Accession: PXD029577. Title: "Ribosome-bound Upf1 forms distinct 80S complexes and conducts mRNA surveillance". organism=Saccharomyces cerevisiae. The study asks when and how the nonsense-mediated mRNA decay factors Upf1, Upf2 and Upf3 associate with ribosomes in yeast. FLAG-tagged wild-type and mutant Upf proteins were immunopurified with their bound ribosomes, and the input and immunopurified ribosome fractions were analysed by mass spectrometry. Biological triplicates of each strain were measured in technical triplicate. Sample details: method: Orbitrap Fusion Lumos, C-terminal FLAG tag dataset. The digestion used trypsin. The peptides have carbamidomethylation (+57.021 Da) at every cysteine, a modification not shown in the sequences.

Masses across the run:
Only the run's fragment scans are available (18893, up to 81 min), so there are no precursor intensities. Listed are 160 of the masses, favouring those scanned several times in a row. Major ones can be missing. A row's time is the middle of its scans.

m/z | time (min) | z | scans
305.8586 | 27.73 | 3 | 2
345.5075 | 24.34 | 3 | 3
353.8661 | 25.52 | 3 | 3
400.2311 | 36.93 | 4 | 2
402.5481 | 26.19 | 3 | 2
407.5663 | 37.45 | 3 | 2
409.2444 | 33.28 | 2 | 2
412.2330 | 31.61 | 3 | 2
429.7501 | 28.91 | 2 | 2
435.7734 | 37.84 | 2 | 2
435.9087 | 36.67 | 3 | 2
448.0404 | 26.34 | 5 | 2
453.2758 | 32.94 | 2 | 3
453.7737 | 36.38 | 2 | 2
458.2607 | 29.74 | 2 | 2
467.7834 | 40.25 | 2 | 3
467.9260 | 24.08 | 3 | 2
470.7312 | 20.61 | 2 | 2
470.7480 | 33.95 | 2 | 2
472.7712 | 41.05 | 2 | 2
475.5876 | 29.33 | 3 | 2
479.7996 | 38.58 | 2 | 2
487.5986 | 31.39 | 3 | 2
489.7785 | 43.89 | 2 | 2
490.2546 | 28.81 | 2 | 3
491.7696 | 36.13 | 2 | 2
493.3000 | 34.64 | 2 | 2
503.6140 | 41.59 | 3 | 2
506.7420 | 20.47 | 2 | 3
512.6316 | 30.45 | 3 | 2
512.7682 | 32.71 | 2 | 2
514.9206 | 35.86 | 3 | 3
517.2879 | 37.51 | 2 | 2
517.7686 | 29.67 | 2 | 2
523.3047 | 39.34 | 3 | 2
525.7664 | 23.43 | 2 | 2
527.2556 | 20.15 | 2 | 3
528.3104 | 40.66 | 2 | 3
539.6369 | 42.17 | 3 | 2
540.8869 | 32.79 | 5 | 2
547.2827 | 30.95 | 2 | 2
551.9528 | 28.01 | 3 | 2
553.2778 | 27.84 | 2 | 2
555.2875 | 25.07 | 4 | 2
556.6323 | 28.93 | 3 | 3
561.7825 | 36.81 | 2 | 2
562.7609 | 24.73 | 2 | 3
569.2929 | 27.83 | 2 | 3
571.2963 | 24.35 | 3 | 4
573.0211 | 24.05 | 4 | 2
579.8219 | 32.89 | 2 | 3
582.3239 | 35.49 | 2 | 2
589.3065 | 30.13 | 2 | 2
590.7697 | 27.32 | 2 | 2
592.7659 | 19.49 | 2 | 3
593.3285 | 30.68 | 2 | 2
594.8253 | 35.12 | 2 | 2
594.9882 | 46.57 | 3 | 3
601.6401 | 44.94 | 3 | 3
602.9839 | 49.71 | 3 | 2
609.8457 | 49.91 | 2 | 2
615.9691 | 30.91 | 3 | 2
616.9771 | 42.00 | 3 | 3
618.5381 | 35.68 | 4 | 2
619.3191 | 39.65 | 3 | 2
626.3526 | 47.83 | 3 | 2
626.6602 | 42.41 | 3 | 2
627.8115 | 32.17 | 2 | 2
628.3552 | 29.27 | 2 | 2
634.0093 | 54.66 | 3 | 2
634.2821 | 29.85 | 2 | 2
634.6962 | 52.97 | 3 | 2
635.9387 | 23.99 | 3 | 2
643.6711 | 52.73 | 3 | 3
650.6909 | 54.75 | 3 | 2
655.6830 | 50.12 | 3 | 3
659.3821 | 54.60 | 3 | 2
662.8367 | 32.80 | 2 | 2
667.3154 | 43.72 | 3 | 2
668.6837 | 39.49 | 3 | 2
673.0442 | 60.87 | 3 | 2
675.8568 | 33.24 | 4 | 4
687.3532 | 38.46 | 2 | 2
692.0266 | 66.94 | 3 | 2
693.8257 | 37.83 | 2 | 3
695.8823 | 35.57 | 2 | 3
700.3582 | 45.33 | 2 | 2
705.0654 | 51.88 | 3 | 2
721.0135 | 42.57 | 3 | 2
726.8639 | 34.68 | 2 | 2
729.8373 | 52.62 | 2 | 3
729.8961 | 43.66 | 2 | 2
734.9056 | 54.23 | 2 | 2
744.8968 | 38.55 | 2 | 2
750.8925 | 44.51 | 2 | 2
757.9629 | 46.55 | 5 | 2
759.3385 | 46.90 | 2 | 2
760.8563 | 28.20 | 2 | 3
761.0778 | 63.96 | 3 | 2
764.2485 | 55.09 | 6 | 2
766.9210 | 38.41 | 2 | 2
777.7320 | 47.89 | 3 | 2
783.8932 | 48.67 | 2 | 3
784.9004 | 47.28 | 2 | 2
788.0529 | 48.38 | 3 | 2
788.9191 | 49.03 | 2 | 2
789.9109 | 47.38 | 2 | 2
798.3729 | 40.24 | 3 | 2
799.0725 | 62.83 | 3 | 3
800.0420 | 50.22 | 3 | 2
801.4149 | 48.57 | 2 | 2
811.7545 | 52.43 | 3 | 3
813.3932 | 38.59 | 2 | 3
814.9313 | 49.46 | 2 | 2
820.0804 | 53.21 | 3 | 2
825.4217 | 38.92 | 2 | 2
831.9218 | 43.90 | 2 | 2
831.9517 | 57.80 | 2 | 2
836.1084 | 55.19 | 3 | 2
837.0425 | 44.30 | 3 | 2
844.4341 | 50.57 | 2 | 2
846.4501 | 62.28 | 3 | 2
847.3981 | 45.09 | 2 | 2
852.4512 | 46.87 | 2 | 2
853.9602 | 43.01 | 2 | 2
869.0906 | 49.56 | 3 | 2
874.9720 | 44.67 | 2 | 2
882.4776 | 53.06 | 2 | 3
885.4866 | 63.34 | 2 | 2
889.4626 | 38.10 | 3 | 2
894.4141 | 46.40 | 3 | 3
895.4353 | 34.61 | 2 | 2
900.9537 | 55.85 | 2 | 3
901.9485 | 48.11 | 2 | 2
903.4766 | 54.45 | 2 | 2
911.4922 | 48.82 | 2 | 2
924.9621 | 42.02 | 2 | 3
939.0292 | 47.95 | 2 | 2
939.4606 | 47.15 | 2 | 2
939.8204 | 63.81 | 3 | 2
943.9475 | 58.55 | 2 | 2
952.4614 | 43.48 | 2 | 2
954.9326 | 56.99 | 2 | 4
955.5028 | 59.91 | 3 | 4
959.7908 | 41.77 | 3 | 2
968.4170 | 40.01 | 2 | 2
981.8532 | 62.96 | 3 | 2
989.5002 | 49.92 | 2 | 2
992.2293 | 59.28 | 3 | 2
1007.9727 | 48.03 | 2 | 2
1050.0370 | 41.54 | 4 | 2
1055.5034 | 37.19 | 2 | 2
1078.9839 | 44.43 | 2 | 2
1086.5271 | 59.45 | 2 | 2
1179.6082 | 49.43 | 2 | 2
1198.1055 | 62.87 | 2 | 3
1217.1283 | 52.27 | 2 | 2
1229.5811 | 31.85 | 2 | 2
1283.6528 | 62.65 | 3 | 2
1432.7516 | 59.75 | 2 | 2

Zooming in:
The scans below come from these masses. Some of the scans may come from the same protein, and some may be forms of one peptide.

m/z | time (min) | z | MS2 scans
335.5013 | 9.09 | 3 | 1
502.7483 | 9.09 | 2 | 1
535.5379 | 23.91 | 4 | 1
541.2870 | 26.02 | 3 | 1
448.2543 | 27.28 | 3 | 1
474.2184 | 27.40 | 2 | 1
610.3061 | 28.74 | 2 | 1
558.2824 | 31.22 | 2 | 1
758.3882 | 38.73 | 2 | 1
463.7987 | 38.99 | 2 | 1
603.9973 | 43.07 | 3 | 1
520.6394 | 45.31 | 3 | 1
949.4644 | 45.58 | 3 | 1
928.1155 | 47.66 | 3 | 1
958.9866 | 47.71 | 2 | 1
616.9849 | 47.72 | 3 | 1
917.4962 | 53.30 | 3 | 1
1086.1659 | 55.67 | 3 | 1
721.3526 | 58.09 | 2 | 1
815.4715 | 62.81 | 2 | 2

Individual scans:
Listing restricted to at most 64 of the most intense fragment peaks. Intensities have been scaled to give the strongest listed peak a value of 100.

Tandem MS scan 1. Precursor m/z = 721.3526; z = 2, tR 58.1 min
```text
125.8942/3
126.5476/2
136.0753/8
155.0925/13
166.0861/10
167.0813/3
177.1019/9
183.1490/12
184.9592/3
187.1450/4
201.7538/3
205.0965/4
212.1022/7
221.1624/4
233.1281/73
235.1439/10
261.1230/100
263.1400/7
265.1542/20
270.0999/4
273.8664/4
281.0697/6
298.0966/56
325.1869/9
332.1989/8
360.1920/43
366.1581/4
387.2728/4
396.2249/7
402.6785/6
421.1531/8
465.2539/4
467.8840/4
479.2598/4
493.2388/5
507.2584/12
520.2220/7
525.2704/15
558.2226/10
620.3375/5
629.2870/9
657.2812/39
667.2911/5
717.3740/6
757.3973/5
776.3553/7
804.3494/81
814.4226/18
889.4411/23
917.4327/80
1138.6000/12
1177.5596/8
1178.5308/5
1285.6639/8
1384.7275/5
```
Assignment: HCPYVFIPYVF
Reliability: 99%
Peaks accounted for:
136.0753 Y immonium
166.0861 y1
233.1281 int(PY-CO)
235.1439 int(YV-CO)
261.1230 int(PY)
263.1400 int(YV)
265.1542 y2
270.0999 a2
298.0966 b2
360.1920 int(PYV)
402.6785 b6++
421.1531 int(CPY)
507.2584 y4-H2O
520.2220 int(CPYV)
525.2704 y4
629.2870 a5
657.2812 b5
776.3553 a6
804.3494 b6
889.4411 a7
917.4327 b7
1177.5596 b9

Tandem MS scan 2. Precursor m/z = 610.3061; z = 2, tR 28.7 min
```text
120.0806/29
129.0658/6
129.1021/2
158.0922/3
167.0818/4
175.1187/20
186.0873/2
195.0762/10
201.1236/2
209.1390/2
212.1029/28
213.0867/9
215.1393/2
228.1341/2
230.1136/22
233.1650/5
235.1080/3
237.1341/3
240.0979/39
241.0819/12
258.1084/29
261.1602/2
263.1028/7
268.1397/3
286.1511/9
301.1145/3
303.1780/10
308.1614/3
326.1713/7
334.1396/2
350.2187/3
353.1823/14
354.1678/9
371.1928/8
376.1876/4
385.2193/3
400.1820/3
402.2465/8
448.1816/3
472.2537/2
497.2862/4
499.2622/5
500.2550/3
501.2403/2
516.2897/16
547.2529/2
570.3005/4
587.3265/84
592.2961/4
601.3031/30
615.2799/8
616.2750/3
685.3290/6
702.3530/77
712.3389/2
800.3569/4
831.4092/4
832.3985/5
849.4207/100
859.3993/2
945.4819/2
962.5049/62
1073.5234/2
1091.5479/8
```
Assignment: QEIFDANVQR
Reliability: 99%
Peaks accounted for:
120.0806 F immonium
158.0922 y1-NH3
175.1187 y1
186.0873 int(AN)
228.1341 int(VQ)
230.1136 a2
233.1650 int(IF-CO)
235.1080 int(FD-CO)
240.0979 b2-H2O
241.0819 b2-NH3
258.1084 b2
261.1602 int(IF)
263.1028 int(FD)
286.1511 y2-NH3
301.1145 int(DAN)
303.1780 y2
334.1396 int(FDA)
353.1823 b3-H2O
354.1678 b3-NH3
371.1928 b3
376.1876 int(IFD)
385.2193 y3-NH3
400.1820 int(DANV)
402.2465 y3
448.1816 int(FDAN)
499.2622 y4-NH3
500.2550 b4-H2O
516.2897 y4
570.3005 y5-NH3
587.3265 y5
601.3031 precursor-H2O++
615.2799 b5-H2O
685.3290 y6-NH3
702.3530 y6
800.3569 b7-H2O
831.4092 y7-H2O
832.3985 y7-NH3
849.4207 y7
945.4819 y8-NH3
962.5049 y8
1091.5479 y9

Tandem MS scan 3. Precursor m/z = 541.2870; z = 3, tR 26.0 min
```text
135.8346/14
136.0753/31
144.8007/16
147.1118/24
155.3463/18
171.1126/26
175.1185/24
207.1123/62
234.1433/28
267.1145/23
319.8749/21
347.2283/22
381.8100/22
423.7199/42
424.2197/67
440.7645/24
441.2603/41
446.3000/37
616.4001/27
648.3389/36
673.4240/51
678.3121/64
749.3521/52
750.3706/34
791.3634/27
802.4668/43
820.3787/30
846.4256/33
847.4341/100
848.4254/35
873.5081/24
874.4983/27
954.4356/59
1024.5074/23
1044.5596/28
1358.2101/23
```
Assignment: KYEQEAAEGGIVLSK
Reliability: 99%
Peaks accounted for:
136.0753 Y immonium
147.1118 y1
234.1433 y2
347.2283 y3
446.3000 y4
616.4001 y6
673.4240 y7
678.3121 b5
749.3521 b6
802.4668 y8
820.3787 b7
873.5081 y9

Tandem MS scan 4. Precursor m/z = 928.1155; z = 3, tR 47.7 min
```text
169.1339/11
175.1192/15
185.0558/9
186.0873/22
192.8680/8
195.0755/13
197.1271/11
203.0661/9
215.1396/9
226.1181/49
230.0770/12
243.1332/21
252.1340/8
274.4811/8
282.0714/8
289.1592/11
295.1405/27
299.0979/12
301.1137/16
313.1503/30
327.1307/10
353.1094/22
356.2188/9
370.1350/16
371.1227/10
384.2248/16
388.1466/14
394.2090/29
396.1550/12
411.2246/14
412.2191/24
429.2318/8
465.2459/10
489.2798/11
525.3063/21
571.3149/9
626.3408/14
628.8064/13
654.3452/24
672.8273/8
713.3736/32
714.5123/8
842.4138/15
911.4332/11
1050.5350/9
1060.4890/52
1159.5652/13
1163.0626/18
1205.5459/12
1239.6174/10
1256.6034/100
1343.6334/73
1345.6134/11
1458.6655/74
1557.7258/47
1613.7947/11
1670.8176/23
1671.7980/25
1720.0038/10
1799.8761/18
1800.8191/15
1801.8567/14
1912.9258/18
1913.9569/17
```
Assignment: ANDSAPQSVLELVDSPVMSESHTVNR
Reliability: 99%
Peaks accounted for:
169.1339 int(PV-CO)
175.1192 y1
185.0558 int(DS-H2O)
186.0873 b2
197.1271 int(PV)
203.0661 int(DS)
215.1396 int(LE-CO)
226.1181 int(PQ)
230.0770 int(ND)
243.1332 int(LE)
289.1592 y2
295.1405 int(PQS-H2O)
301.1137 b3
313.1503 int(PQS)
356.2188 int(LEL)
370.1350 b4-H2O
371.1227 b4-NH3
388.1466 b4
412.2191 int(PQSV)
429.2318 int(SVLE)
489.2798 y4
525.3063 int(PQSVL)
626.3408 y5
628.8064 y11++
654.3452 int(PQSVLE)
713.3736 y6
842.4138 y7
911.4332 y8-H2O
1060.4890 y9
1159.5652 y10
1256.6034 y11
1343.6334 y12
1458.6655 y13
1557.7258 y14
1670.8176 y15
1799.8761 y16
1912.9258 y17

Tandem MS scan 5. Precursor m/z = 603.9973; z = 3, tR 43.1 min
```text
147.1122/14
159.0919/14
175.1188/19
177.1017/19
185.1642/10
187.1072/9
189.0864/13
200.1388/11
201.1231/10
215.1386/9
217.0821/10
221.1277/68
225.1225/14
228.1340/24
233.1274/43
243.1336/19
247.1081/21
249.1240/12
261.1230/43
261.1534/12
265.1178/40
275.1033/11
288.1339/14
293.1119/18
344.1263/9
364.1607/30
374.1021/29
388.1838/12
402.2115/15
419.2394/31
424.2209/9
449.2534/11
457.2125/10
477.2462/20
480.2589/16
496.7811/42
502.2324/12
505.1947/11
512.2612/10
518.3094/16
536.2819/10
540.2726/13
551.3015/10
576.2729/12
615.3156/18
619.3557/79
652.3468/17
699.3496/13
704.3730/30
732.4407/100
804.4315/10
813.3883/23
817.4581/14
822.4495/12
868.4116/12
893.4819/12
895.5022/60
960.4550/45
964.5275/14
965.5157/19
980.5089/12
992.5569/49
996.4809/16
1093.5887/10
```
Assignment: GFTLAEVKAAGLTAAYAR
Reliability: 90%
Peaks accounted for:
175.1188 y1
177.1017 a2
288.1339 b3-H2O
480.2589 y4
551.3015 y5
652.3468 y6
804.4315 y8-H2O
822.4495 y8
893.4819 y9
964.5275 y10
Apparently also in the isolation window: DTPYITVPFR/2 at m/z 604.82, with b2 217.0821, y3 419.2394, y4 518.3094, y5 619.3557, y6 732.4407, y7 895.5022, y8 992.5569

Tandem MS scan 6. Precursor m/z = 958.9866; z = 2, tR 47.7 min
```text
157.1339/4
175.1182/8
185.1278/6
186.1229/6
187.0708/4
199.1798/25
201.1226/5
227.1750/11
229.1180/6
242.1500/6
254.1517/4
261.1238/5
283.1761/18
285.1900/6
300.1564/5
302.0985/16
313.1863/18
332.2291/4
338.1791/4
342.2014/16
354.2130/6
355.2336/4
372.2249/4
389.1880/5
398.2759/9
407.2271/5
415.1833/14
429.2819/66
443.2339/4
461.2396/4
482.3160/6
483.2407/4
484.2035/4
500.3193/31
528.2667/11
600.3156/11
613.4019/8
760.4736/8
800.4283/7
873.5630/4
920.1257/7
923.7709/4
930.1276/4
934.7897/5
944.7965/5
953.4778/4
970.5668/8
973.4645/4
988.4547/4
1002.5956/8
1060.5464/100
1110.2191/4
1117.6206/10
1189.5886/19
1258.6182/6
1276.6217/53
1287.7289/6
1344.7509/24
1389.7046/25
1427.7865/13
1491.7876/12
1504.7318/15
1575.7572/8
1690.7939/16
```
Assignment: LIDADLSEPYSIYVYR
Reliability: 99%
Peaks accounted for:
175.1182 y1
187.0708 int(DA)
199.1798 a2
201.1226 int(LS)
227.1750 b2
229.1180 int(ID)
261.1238 int(PY)
300.1564 int(IDA)
302.0985 int(DAD)
338.1791 y2
342.2014 b3
415.1833 int(IDAD)
461.2396 int(PYSI)
528.2667 b5
600.3156 y4
800.4283 y6
1060.5464 y8
1189.5886 y9
1258.6182 y10-H2O
1276.6217 y10
1389.7046 y11
1504.7318 y12
1575.7572 y13
1690.7939 y14

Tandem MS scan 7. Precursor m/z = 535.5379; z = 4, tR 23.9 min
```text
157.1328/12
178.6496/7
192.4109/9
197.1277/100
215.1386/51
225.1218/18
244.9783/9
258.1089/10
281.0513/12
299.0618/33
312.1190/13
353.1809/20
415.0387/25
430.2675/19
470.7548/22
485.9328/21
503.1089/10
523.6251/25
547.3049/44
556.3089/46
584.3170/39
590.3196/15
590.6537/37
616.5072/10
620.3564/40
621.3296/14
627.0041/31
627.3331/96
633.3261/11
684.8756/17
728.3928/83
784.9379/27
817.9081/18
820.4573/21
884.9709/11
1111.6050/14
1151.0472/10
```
Assignment: EIQEALSEKPTREPTPSVK
Reliability: 90%
Peaks accounted for:
215.1386 a2
225.1218 b2-H2O
258.1089 int(QE)
353.1809 b3-H2O
430.2675 y4
485.9328 y13+++
523.6251 y14+++
547.3049 y15+++
556.3089 y10++
590.3196 y16+++
620.3564 y11++
684.8756 y12++
728.3928 y13++
784.9379 y14++
820.4573 y15++
884.9709 y16++
1111.6050 y10

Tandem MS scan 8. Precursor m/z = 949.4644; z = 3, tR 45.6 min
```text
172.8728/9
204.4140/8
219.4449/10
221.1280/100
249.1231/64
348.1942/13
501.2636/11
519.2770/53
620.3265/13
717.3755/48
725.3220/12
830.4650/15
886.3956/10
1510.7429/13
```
Assignment: TFVSETADDIEKNQFYQLPTPTSSK
Reliability: 90%
Peaks accounted for:
221.1280 a2
249.1231 b2
348.1942 b3
501.2636 y5-H2O
519.2770 y5
620.3265 y6
717.3755 y7
830.4650 y8
1510.7429 y13

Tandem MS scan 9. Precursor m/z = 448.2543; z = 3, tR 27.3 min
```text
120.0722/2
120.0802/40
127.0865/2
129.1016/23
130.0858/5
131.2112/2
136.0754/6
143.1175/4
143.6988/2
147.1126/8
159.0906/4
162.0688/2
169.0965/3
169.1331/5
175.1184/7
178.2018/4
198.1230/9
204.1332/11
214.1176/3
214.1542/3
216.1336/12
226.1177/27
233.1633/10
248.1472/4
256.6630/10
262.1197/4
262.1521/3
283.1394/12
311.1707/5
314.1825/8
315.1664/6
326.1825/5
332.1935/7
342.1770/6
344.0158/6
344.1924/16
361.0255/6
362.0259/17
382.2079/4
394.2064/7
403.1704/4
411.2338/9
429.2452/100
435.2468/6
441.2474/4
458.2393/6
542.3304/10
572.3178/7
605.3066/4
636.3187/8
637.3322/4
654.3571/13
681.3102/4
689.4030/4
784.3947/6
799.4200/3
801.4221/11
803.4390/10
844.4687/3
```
Assignment: SKQPVNFLPQGK
Reliability: 99%
Peaks accounted for:
120.0802 F immonium
129.1016 y1-H2O
130.0858 y1-NH3
147.1126 y1
198.1230 b2-H2O
204.1332 y2
214.1176 int(VN)
216.1336 b2
226.1177 int(QP)
262.1197 int(NF)
283.1394 int(PQG)
311.1707 int(PVN)
314.1825 y3-H2O
315.1664 y3-NH3
326.1825 b3-H2O
332.1935 y3
344.1924 b3
411.2338 y4-H2O
429.2452 y4
441.2474 b4
458.2393 int(PVNF)
542.3304 y5
637.3322 b6-NH3
654.3571 b6
689.4030 y6
784.3947 b7-NH3
801.4221 b7
803.4390 y7

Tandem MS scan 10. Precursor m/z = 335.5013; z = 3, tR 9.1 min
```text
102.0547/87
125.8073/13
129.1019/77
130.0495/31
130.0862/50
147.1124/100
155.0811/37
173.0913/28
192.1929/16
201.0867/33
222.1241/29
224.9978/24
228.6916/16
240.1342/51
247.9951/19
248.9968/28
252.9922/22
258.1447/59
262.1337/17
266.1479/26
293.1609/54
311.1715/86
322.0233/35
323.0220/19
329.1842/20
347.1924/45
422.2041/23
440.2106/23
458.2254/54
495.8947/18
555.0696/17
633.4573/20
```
Assignment: EKAEAEAEK
Reliability: 99%
Peaks accounted for:
102.0547 a1
129.1019 y1-H2O
130.0862 y1-NH3
147.1124 y1
173.0913 int(AE-CO)
201.0867 int(AE)
240.1342 b2-H2O
258.1447 b2
311.1715 b3-H2O
329.1842 b3
347.1924 y3
440.2106 b4-H2O
458.2254 b4

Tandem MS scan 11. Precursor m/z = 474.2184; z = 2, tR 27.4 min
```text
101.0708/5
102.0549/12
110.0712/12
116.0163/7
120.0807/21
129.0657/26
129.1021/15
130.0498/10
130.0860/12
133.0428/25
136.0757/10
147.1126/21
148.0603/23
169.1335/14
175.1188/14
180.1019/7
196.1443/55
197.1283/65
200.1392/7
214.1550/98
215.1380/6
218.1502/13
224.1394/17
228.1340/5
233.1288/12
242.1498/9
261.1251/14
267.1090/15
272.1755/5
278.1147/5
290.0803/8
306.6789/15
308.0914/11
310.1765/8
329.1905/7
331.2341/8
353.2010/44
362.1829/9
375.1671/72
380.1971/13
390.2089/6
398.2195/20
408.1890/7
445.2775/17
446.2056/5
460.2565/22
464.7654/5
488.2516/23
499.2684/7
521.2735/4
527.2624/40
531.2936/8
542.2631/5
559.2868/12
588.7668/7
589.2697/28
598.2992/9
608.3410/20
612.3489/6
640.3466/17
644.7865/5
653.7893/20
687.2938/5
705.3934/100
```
Assignment: FIHELCE
Reliability: 90%
Peaks accounted for:
102.0549 E immonium
110.0712 H immonium
120.0807 F immonium
130.0498 y1-H2O
133.0428 C(cam) immonium
148.0603 y1
290.0803 y2-H2O
308.0914 y2
398.2195 b3
499.2684 a4
527.2624 b4
612.3489 a5
640.3466 b5
Apparently also in the isolation window: QIPYNIAK/2 at m/z 473.77, with y1 147.1126, y2 218.1502, b2 242.1498, y3 331.2341, y4 445.2775, y5 608.3410, y6 705.3934

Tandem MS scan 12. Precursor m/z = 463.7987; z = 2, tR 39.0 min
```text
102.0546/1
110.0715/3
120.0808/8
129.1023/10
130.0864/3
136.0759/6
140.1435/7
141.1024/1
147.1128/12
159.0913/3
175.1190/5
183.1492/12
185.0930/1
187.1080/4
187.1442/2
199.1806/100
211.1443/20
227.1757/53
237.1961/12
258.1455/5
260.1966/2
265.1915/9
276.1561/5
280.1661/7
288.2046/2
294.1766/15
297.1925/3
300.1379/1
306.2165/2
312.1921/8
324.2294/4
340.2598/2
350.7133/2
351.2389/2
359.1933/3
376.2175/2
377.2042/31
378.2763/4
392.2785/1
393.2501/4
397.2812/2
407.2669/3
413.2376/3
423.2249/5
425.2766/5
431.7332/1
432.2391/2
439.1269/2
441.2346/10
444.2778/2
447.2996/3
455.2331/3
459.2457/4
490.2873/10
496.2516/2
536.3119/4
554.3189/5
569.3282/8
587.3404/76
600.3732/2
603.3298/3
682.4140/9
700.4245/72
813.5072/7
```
Assignment: LILPLTEK
Reliability: 99%
Peaks accounted for:
102.0546 E immonium
129.1023 y1-H2O
130.0864 y1-NH3
147.1128 y1
183.1492 int(LP-CO)
199.1806 a2
211.1443 int(LP)
227.1757 b2
258.1455 y2-H2O
276.1561 y2
294.1766 y5++
312.1921 int(PLT)
324.2294 int(ILP)
340.2598 b3
350.7133 y6++
359.1933 y3-H2O
377.2042 y3
425.2766 int(LPLT)
441.2346 int(PLTE)
490.2873 y4
569.3282 y5-H2O
587.3404 y5
682.4140 y6-H2O
700.4245 y6
813.5072 y7

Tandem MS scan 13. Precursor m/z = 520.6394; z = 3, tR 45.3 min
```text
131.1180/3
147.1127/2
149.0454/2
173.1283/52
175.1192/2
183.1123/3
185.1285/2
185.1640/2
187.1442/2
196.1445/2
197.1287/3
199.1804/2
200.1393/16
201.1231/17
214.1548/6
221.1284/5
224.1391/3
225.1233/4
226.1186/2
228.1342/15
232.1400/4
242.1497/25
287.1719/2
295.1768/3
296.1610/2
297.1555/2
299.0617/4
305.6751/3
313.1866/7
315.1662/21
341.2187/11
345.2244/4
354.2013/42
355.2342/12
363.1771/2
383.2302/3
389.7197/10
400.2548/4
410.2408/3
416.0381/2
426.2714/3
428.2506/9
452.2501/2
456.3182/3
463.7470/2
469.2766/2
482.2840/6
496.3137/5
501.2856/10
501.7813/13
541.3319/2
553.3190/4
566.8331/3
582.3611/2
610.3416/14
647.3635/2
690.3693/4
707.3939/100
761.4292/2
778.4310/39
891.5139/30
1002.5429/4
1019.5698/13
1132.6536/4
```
Assignment: no reliable match

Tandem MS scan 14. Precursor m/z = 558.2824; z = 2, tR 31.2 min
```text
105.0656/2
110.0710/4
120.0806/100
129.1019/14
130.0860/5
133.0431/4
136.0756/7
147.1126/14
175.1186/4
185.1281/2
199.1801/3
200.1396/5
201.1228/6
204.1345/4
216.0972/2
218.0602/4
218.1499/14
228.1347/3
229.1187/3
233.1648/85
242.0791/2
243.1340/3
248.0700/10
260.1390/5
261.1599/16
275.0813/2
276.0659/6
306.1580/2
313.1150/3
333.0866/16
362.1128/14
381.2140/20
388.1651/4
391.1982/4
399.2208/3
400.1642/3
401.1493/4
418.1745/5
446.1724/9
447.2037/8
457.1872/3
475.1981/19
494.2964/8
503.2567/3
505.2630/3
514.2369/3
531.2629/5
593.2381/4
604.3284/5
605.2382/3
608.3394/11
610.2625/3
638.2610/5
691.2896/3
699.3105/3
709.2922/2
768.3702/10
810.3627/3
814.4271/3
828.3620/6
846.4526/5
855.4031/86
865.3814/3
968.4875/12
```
Assignment: FLSCNLYAK
Reliability: 99%
Peaks accounted for:
120.0806 F immonium
129.1019 y1-H2O
130.0860 y1-NH3
133.0431 C(cam) immonium
136.0756 Y immonium
147.1126 y1
200.1396 y2-H2O
201.1228 y2-NH3
218.1499 y2
228.1347 int(NL)
233.1648 a2
248.0700 int(SC)
261.1599 b2
275.0813 int(CN)
362.1128 int(SCN)
381.2140 y3
388.1651 int(CNL)
391.1982 int(NLY)
475.1981 int(LSCN)
494.2964 y4
605.2382 b5-NH3
608.3394 y5
768.3702 y6
855.4031 y7
968.4875 y8

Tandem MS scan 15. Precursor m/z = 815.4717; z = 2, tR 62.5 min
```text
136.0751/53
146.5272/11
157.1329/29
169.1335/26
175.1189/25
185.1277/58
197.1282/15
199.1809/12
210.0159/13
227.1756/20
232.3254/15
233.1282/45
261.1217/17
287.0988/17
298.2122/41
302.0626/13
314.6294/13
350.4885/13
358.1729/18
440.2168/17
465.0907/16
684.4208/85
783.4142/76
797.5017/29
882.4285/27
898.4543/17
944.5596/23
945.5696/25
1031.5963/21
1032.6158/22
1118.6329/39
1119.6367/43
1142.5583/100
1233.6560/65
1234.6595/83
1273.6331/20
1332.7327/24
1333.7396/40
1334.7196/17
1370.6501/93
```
Assignment: ALLVDSSFIPLWIR
Reliability: 99%
Peaks accounted for:
157.1329 a2
175.1189 y1
185.1277 b2
298.2122 b3
684.4208 y5
797.5017 y6
944.5596 y7
945.5696 y7 isotope
1031.5963 y8
1118.6329 y9
1119.6367 y9 isotope
1233.6560 y10
1234.6595 y10 isotope
1332.7327 y11

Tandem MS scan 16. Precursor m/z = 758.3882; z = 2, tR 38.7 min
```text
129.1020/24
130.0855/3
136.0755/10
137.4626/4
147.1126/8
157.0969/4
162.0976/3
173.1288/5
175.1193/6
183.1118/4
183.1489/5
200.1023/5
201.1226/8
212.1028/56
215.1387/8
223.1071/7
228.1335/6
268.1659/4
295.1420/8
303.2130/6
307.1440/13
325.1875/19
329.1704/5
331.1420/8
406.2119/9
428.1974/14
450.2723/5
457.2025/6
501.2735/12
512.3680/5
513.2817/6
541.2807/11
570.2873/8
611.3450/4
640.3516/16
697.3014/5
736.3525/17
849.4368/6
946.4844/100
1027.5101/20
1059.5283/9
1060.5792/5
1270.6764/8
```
Assignment: SGTPNIPIGCIVCK
Reliability: 99%
Peaks accounted for:
129.1020 y1-H2O
130.0855 y1-NH3
147.1126 y1
268.1659 int(PIG)
307.1440 y2
325.1875 int(PNI)
331.1420 int(IGC)
406.2119 y3
428.1974 int(PIGC)
457.2025 b5
541.2807 int(PIGCI)
570.2873 b6
640.3516 int(PIGCIV)
736.3525 y6
849.4368 y7
946.4844 y8
1270.6764 y11

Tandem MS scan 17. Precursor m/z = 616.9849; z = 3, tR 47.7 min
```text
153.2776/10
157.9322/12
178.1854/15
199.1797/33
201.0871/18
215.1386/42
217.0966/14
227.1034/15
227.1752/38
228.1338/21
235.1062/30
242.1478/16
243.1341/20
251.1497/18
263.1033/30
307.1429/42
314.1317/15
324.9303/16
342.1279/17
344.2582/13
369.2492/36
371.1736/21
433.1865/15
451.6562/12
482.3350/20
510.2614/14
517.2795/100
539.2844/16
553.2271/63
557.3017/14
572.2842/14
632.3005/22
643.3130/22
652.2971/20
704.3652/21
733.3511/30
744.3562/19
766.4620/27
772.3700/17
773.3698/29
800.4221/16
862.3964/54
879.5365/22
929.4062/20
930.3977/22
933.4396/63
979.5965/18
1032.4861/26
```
Assignment: EIINSFIVAETDPICK
Reliability: 99%
Peaks accounted for:
215.1386 a2
243.1341 b2
307.1429 y2
314.1317 int(TDP)
371.1736 int(PIC)
517.2795 y4
539.2844 b5-H2O
557.3017 b5
632.3005 y5
704.3652 b6
733.3511 y6
800.4221 b7-NH3
862.3964 y7
933.4396 y8
1032.4861 y9

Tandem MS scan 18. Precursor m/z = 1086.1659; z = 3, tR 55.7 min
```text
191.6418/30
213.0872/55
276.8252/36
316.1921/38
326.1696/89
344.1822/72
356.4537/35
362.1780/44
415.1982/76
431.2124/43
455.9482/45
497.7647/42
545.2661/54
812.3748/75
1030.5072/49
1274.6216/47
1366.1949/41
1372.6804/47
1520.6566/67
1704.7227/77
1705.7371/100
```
Assignment: [+42.0106]-TSLSSQPAYTLVFDPSPSMETYSSTDFQK
Reliability: 60%
Peaks accounted for:
213.0872 b2-H2O
326.1696 b3-H2O
344.1822 b3
431.2124 b4
812.3748 y7
1520.6566 y13
1704.7227 y15
1705.7371 y15 isotope

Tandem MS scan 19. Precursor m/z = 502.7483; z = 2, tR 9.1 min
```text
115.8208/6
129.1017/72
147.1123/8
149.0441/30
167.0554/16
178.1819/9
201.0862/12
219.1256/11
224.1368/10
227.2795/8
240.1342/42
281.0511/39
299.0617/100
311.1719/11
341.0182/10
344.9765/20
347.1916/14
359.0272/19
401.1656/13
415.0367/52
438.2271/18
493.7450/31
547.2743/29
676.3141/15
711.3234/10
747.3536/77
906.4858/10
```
Assignment: EKAEAEAEK
Reliability: 99%
Peaks accounted for:
129.1017 y1-H2O
147.1123 y1
240.1342 b2-H2O
311.1719 b3-H2O
347.1916 y3
401.1656 int(AEAE)
438.2271 y8++
493.7450 precursor-H2O++
547.2743 y5
676.3141 y6
711.3234 b7-H2O
747.3536 y7

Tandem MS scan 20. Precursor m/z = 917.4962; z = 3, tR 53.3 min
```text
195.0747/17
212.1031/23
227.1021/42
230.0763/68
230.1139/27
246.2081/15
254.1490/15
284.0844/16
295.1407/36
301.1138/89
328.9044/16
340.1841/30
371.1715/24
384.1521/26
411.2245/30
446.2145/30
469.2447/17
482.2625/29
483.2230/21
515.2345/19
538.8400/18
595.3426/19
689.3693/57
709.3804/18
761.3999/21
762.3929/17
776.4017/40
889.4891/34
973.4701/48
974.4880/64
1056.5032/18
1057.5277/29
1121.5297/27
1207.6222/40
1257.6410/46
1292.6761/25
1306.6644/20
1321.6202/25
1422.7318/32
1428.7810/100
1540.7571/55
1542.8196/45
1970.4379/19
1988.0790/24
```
Assignment: NDAITVPEIAALNPDTLLISPGPGHPK
Reliability: 90%
Peaks accounted for:
212.1031 int(GPG)
230.0763 b2
284.0844 b3-NH3
301.1138 b3
340.1841 int(PEI)
411.2245 int(PEIA)
446.2145 int(PGPGH)
482.2625 int(PEIAA)
595.3426 int(PEIAAL)
689.3693 y7
776.4017 y8
889.4891 y9
1428.7810 y14
1542.8196 y15

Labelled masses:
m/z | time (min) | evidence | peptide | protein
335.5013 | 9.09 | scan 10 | EKAEAEAEK | RPL13A (or a close relative)
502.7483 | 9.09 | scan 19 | EKAEAEAEK | RPL13A (or a close relative)
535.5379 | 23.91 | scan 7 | EIQEALSEKPTREPTPSVK | RPC53
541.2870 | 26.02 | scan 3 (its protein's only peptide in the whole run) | KYEQEAAEGGIVLSK | FAF1 (rests on one peptide)
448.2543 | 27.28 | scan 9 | SKQPVNFLPQGK | ERG4
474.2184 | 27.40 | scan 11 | FIHELCE | TRP3
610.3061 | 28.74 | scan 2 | QEIFDANVQR | RPL13A (or a close relative)
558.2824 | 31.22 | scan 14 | FLSCNLYAK | SEC26
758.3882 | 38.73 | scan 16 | SGTPNIPIGCIVCK | MAK3
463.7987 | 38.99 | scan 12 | LILPLTEK | MAK3
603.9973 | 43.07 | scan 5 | GFTLAEVKAAGLTAAYAR | RPL13A (or a close relative)
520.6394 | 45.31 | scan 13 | unknown | -
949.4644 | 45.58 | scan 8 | TFVSETADDIEKNQFYQLPTPTSSK | STE2
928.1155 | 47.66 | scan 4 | ANDSAPQSVLELVDSPVMSESHTVNR | MRPL8
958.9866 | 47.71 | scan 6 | LIDADLSEPYSIYVYR | MAK3
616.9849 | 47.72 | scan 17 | EIINSFIVAETDPICK | SEC26
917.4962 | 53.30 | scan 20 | NDAITVPEIAALNPDTLLISPGPGHPK | TRP3
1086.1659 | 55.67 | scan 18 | [+42.0106]-TSLSSQPAYTLVFDPSPSMETYSSTDFQK (uncertain) | SEC26, if the peptide is right
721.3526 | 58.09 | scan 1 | HCPYVFIPYVF | ERG4
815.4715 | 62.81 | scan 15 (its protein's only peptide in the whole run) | ALLVDSSFIPLWIR | CLF1 (rests on one peptide)

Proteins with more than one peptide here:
- Scans 1 and 9: 2 peptides of Delta(24(24(1)))-sterol reductase ERG4 (ERG4, P25340). These scans cover residues 18-29 and 463-473 of its 473 residues.
- Scans 2, 5, 10 and 19: 3 peptides of Large ribosomal subunit protein eL13A (RPL13A, Q12690). These scans cover residues 74-91, 106-115 and 189-197 of its 199 residues. Each could also come from a close relative.
- Scans 6, 12 and 16: 3 peptides of N-alpha-acetyltransferase 30 (MAK3, Q03503). These scans cover residues 22-37, 55-68 and 154-161 of its 176 residues.
- Scans 11 and 20: 2 peptides of Multifunctional tryptophan biosynthesis protein (TRP3, P00937). These scans cover residues 43-69 and 478-484 of its 484 residues.
- Scans 14 and 17: 2 peptides of Coatomer subunit beta (SEC26, P41810). These scans cover residues 177-192 and 907-915 of its 973 residues. Scan 18 may belong here too.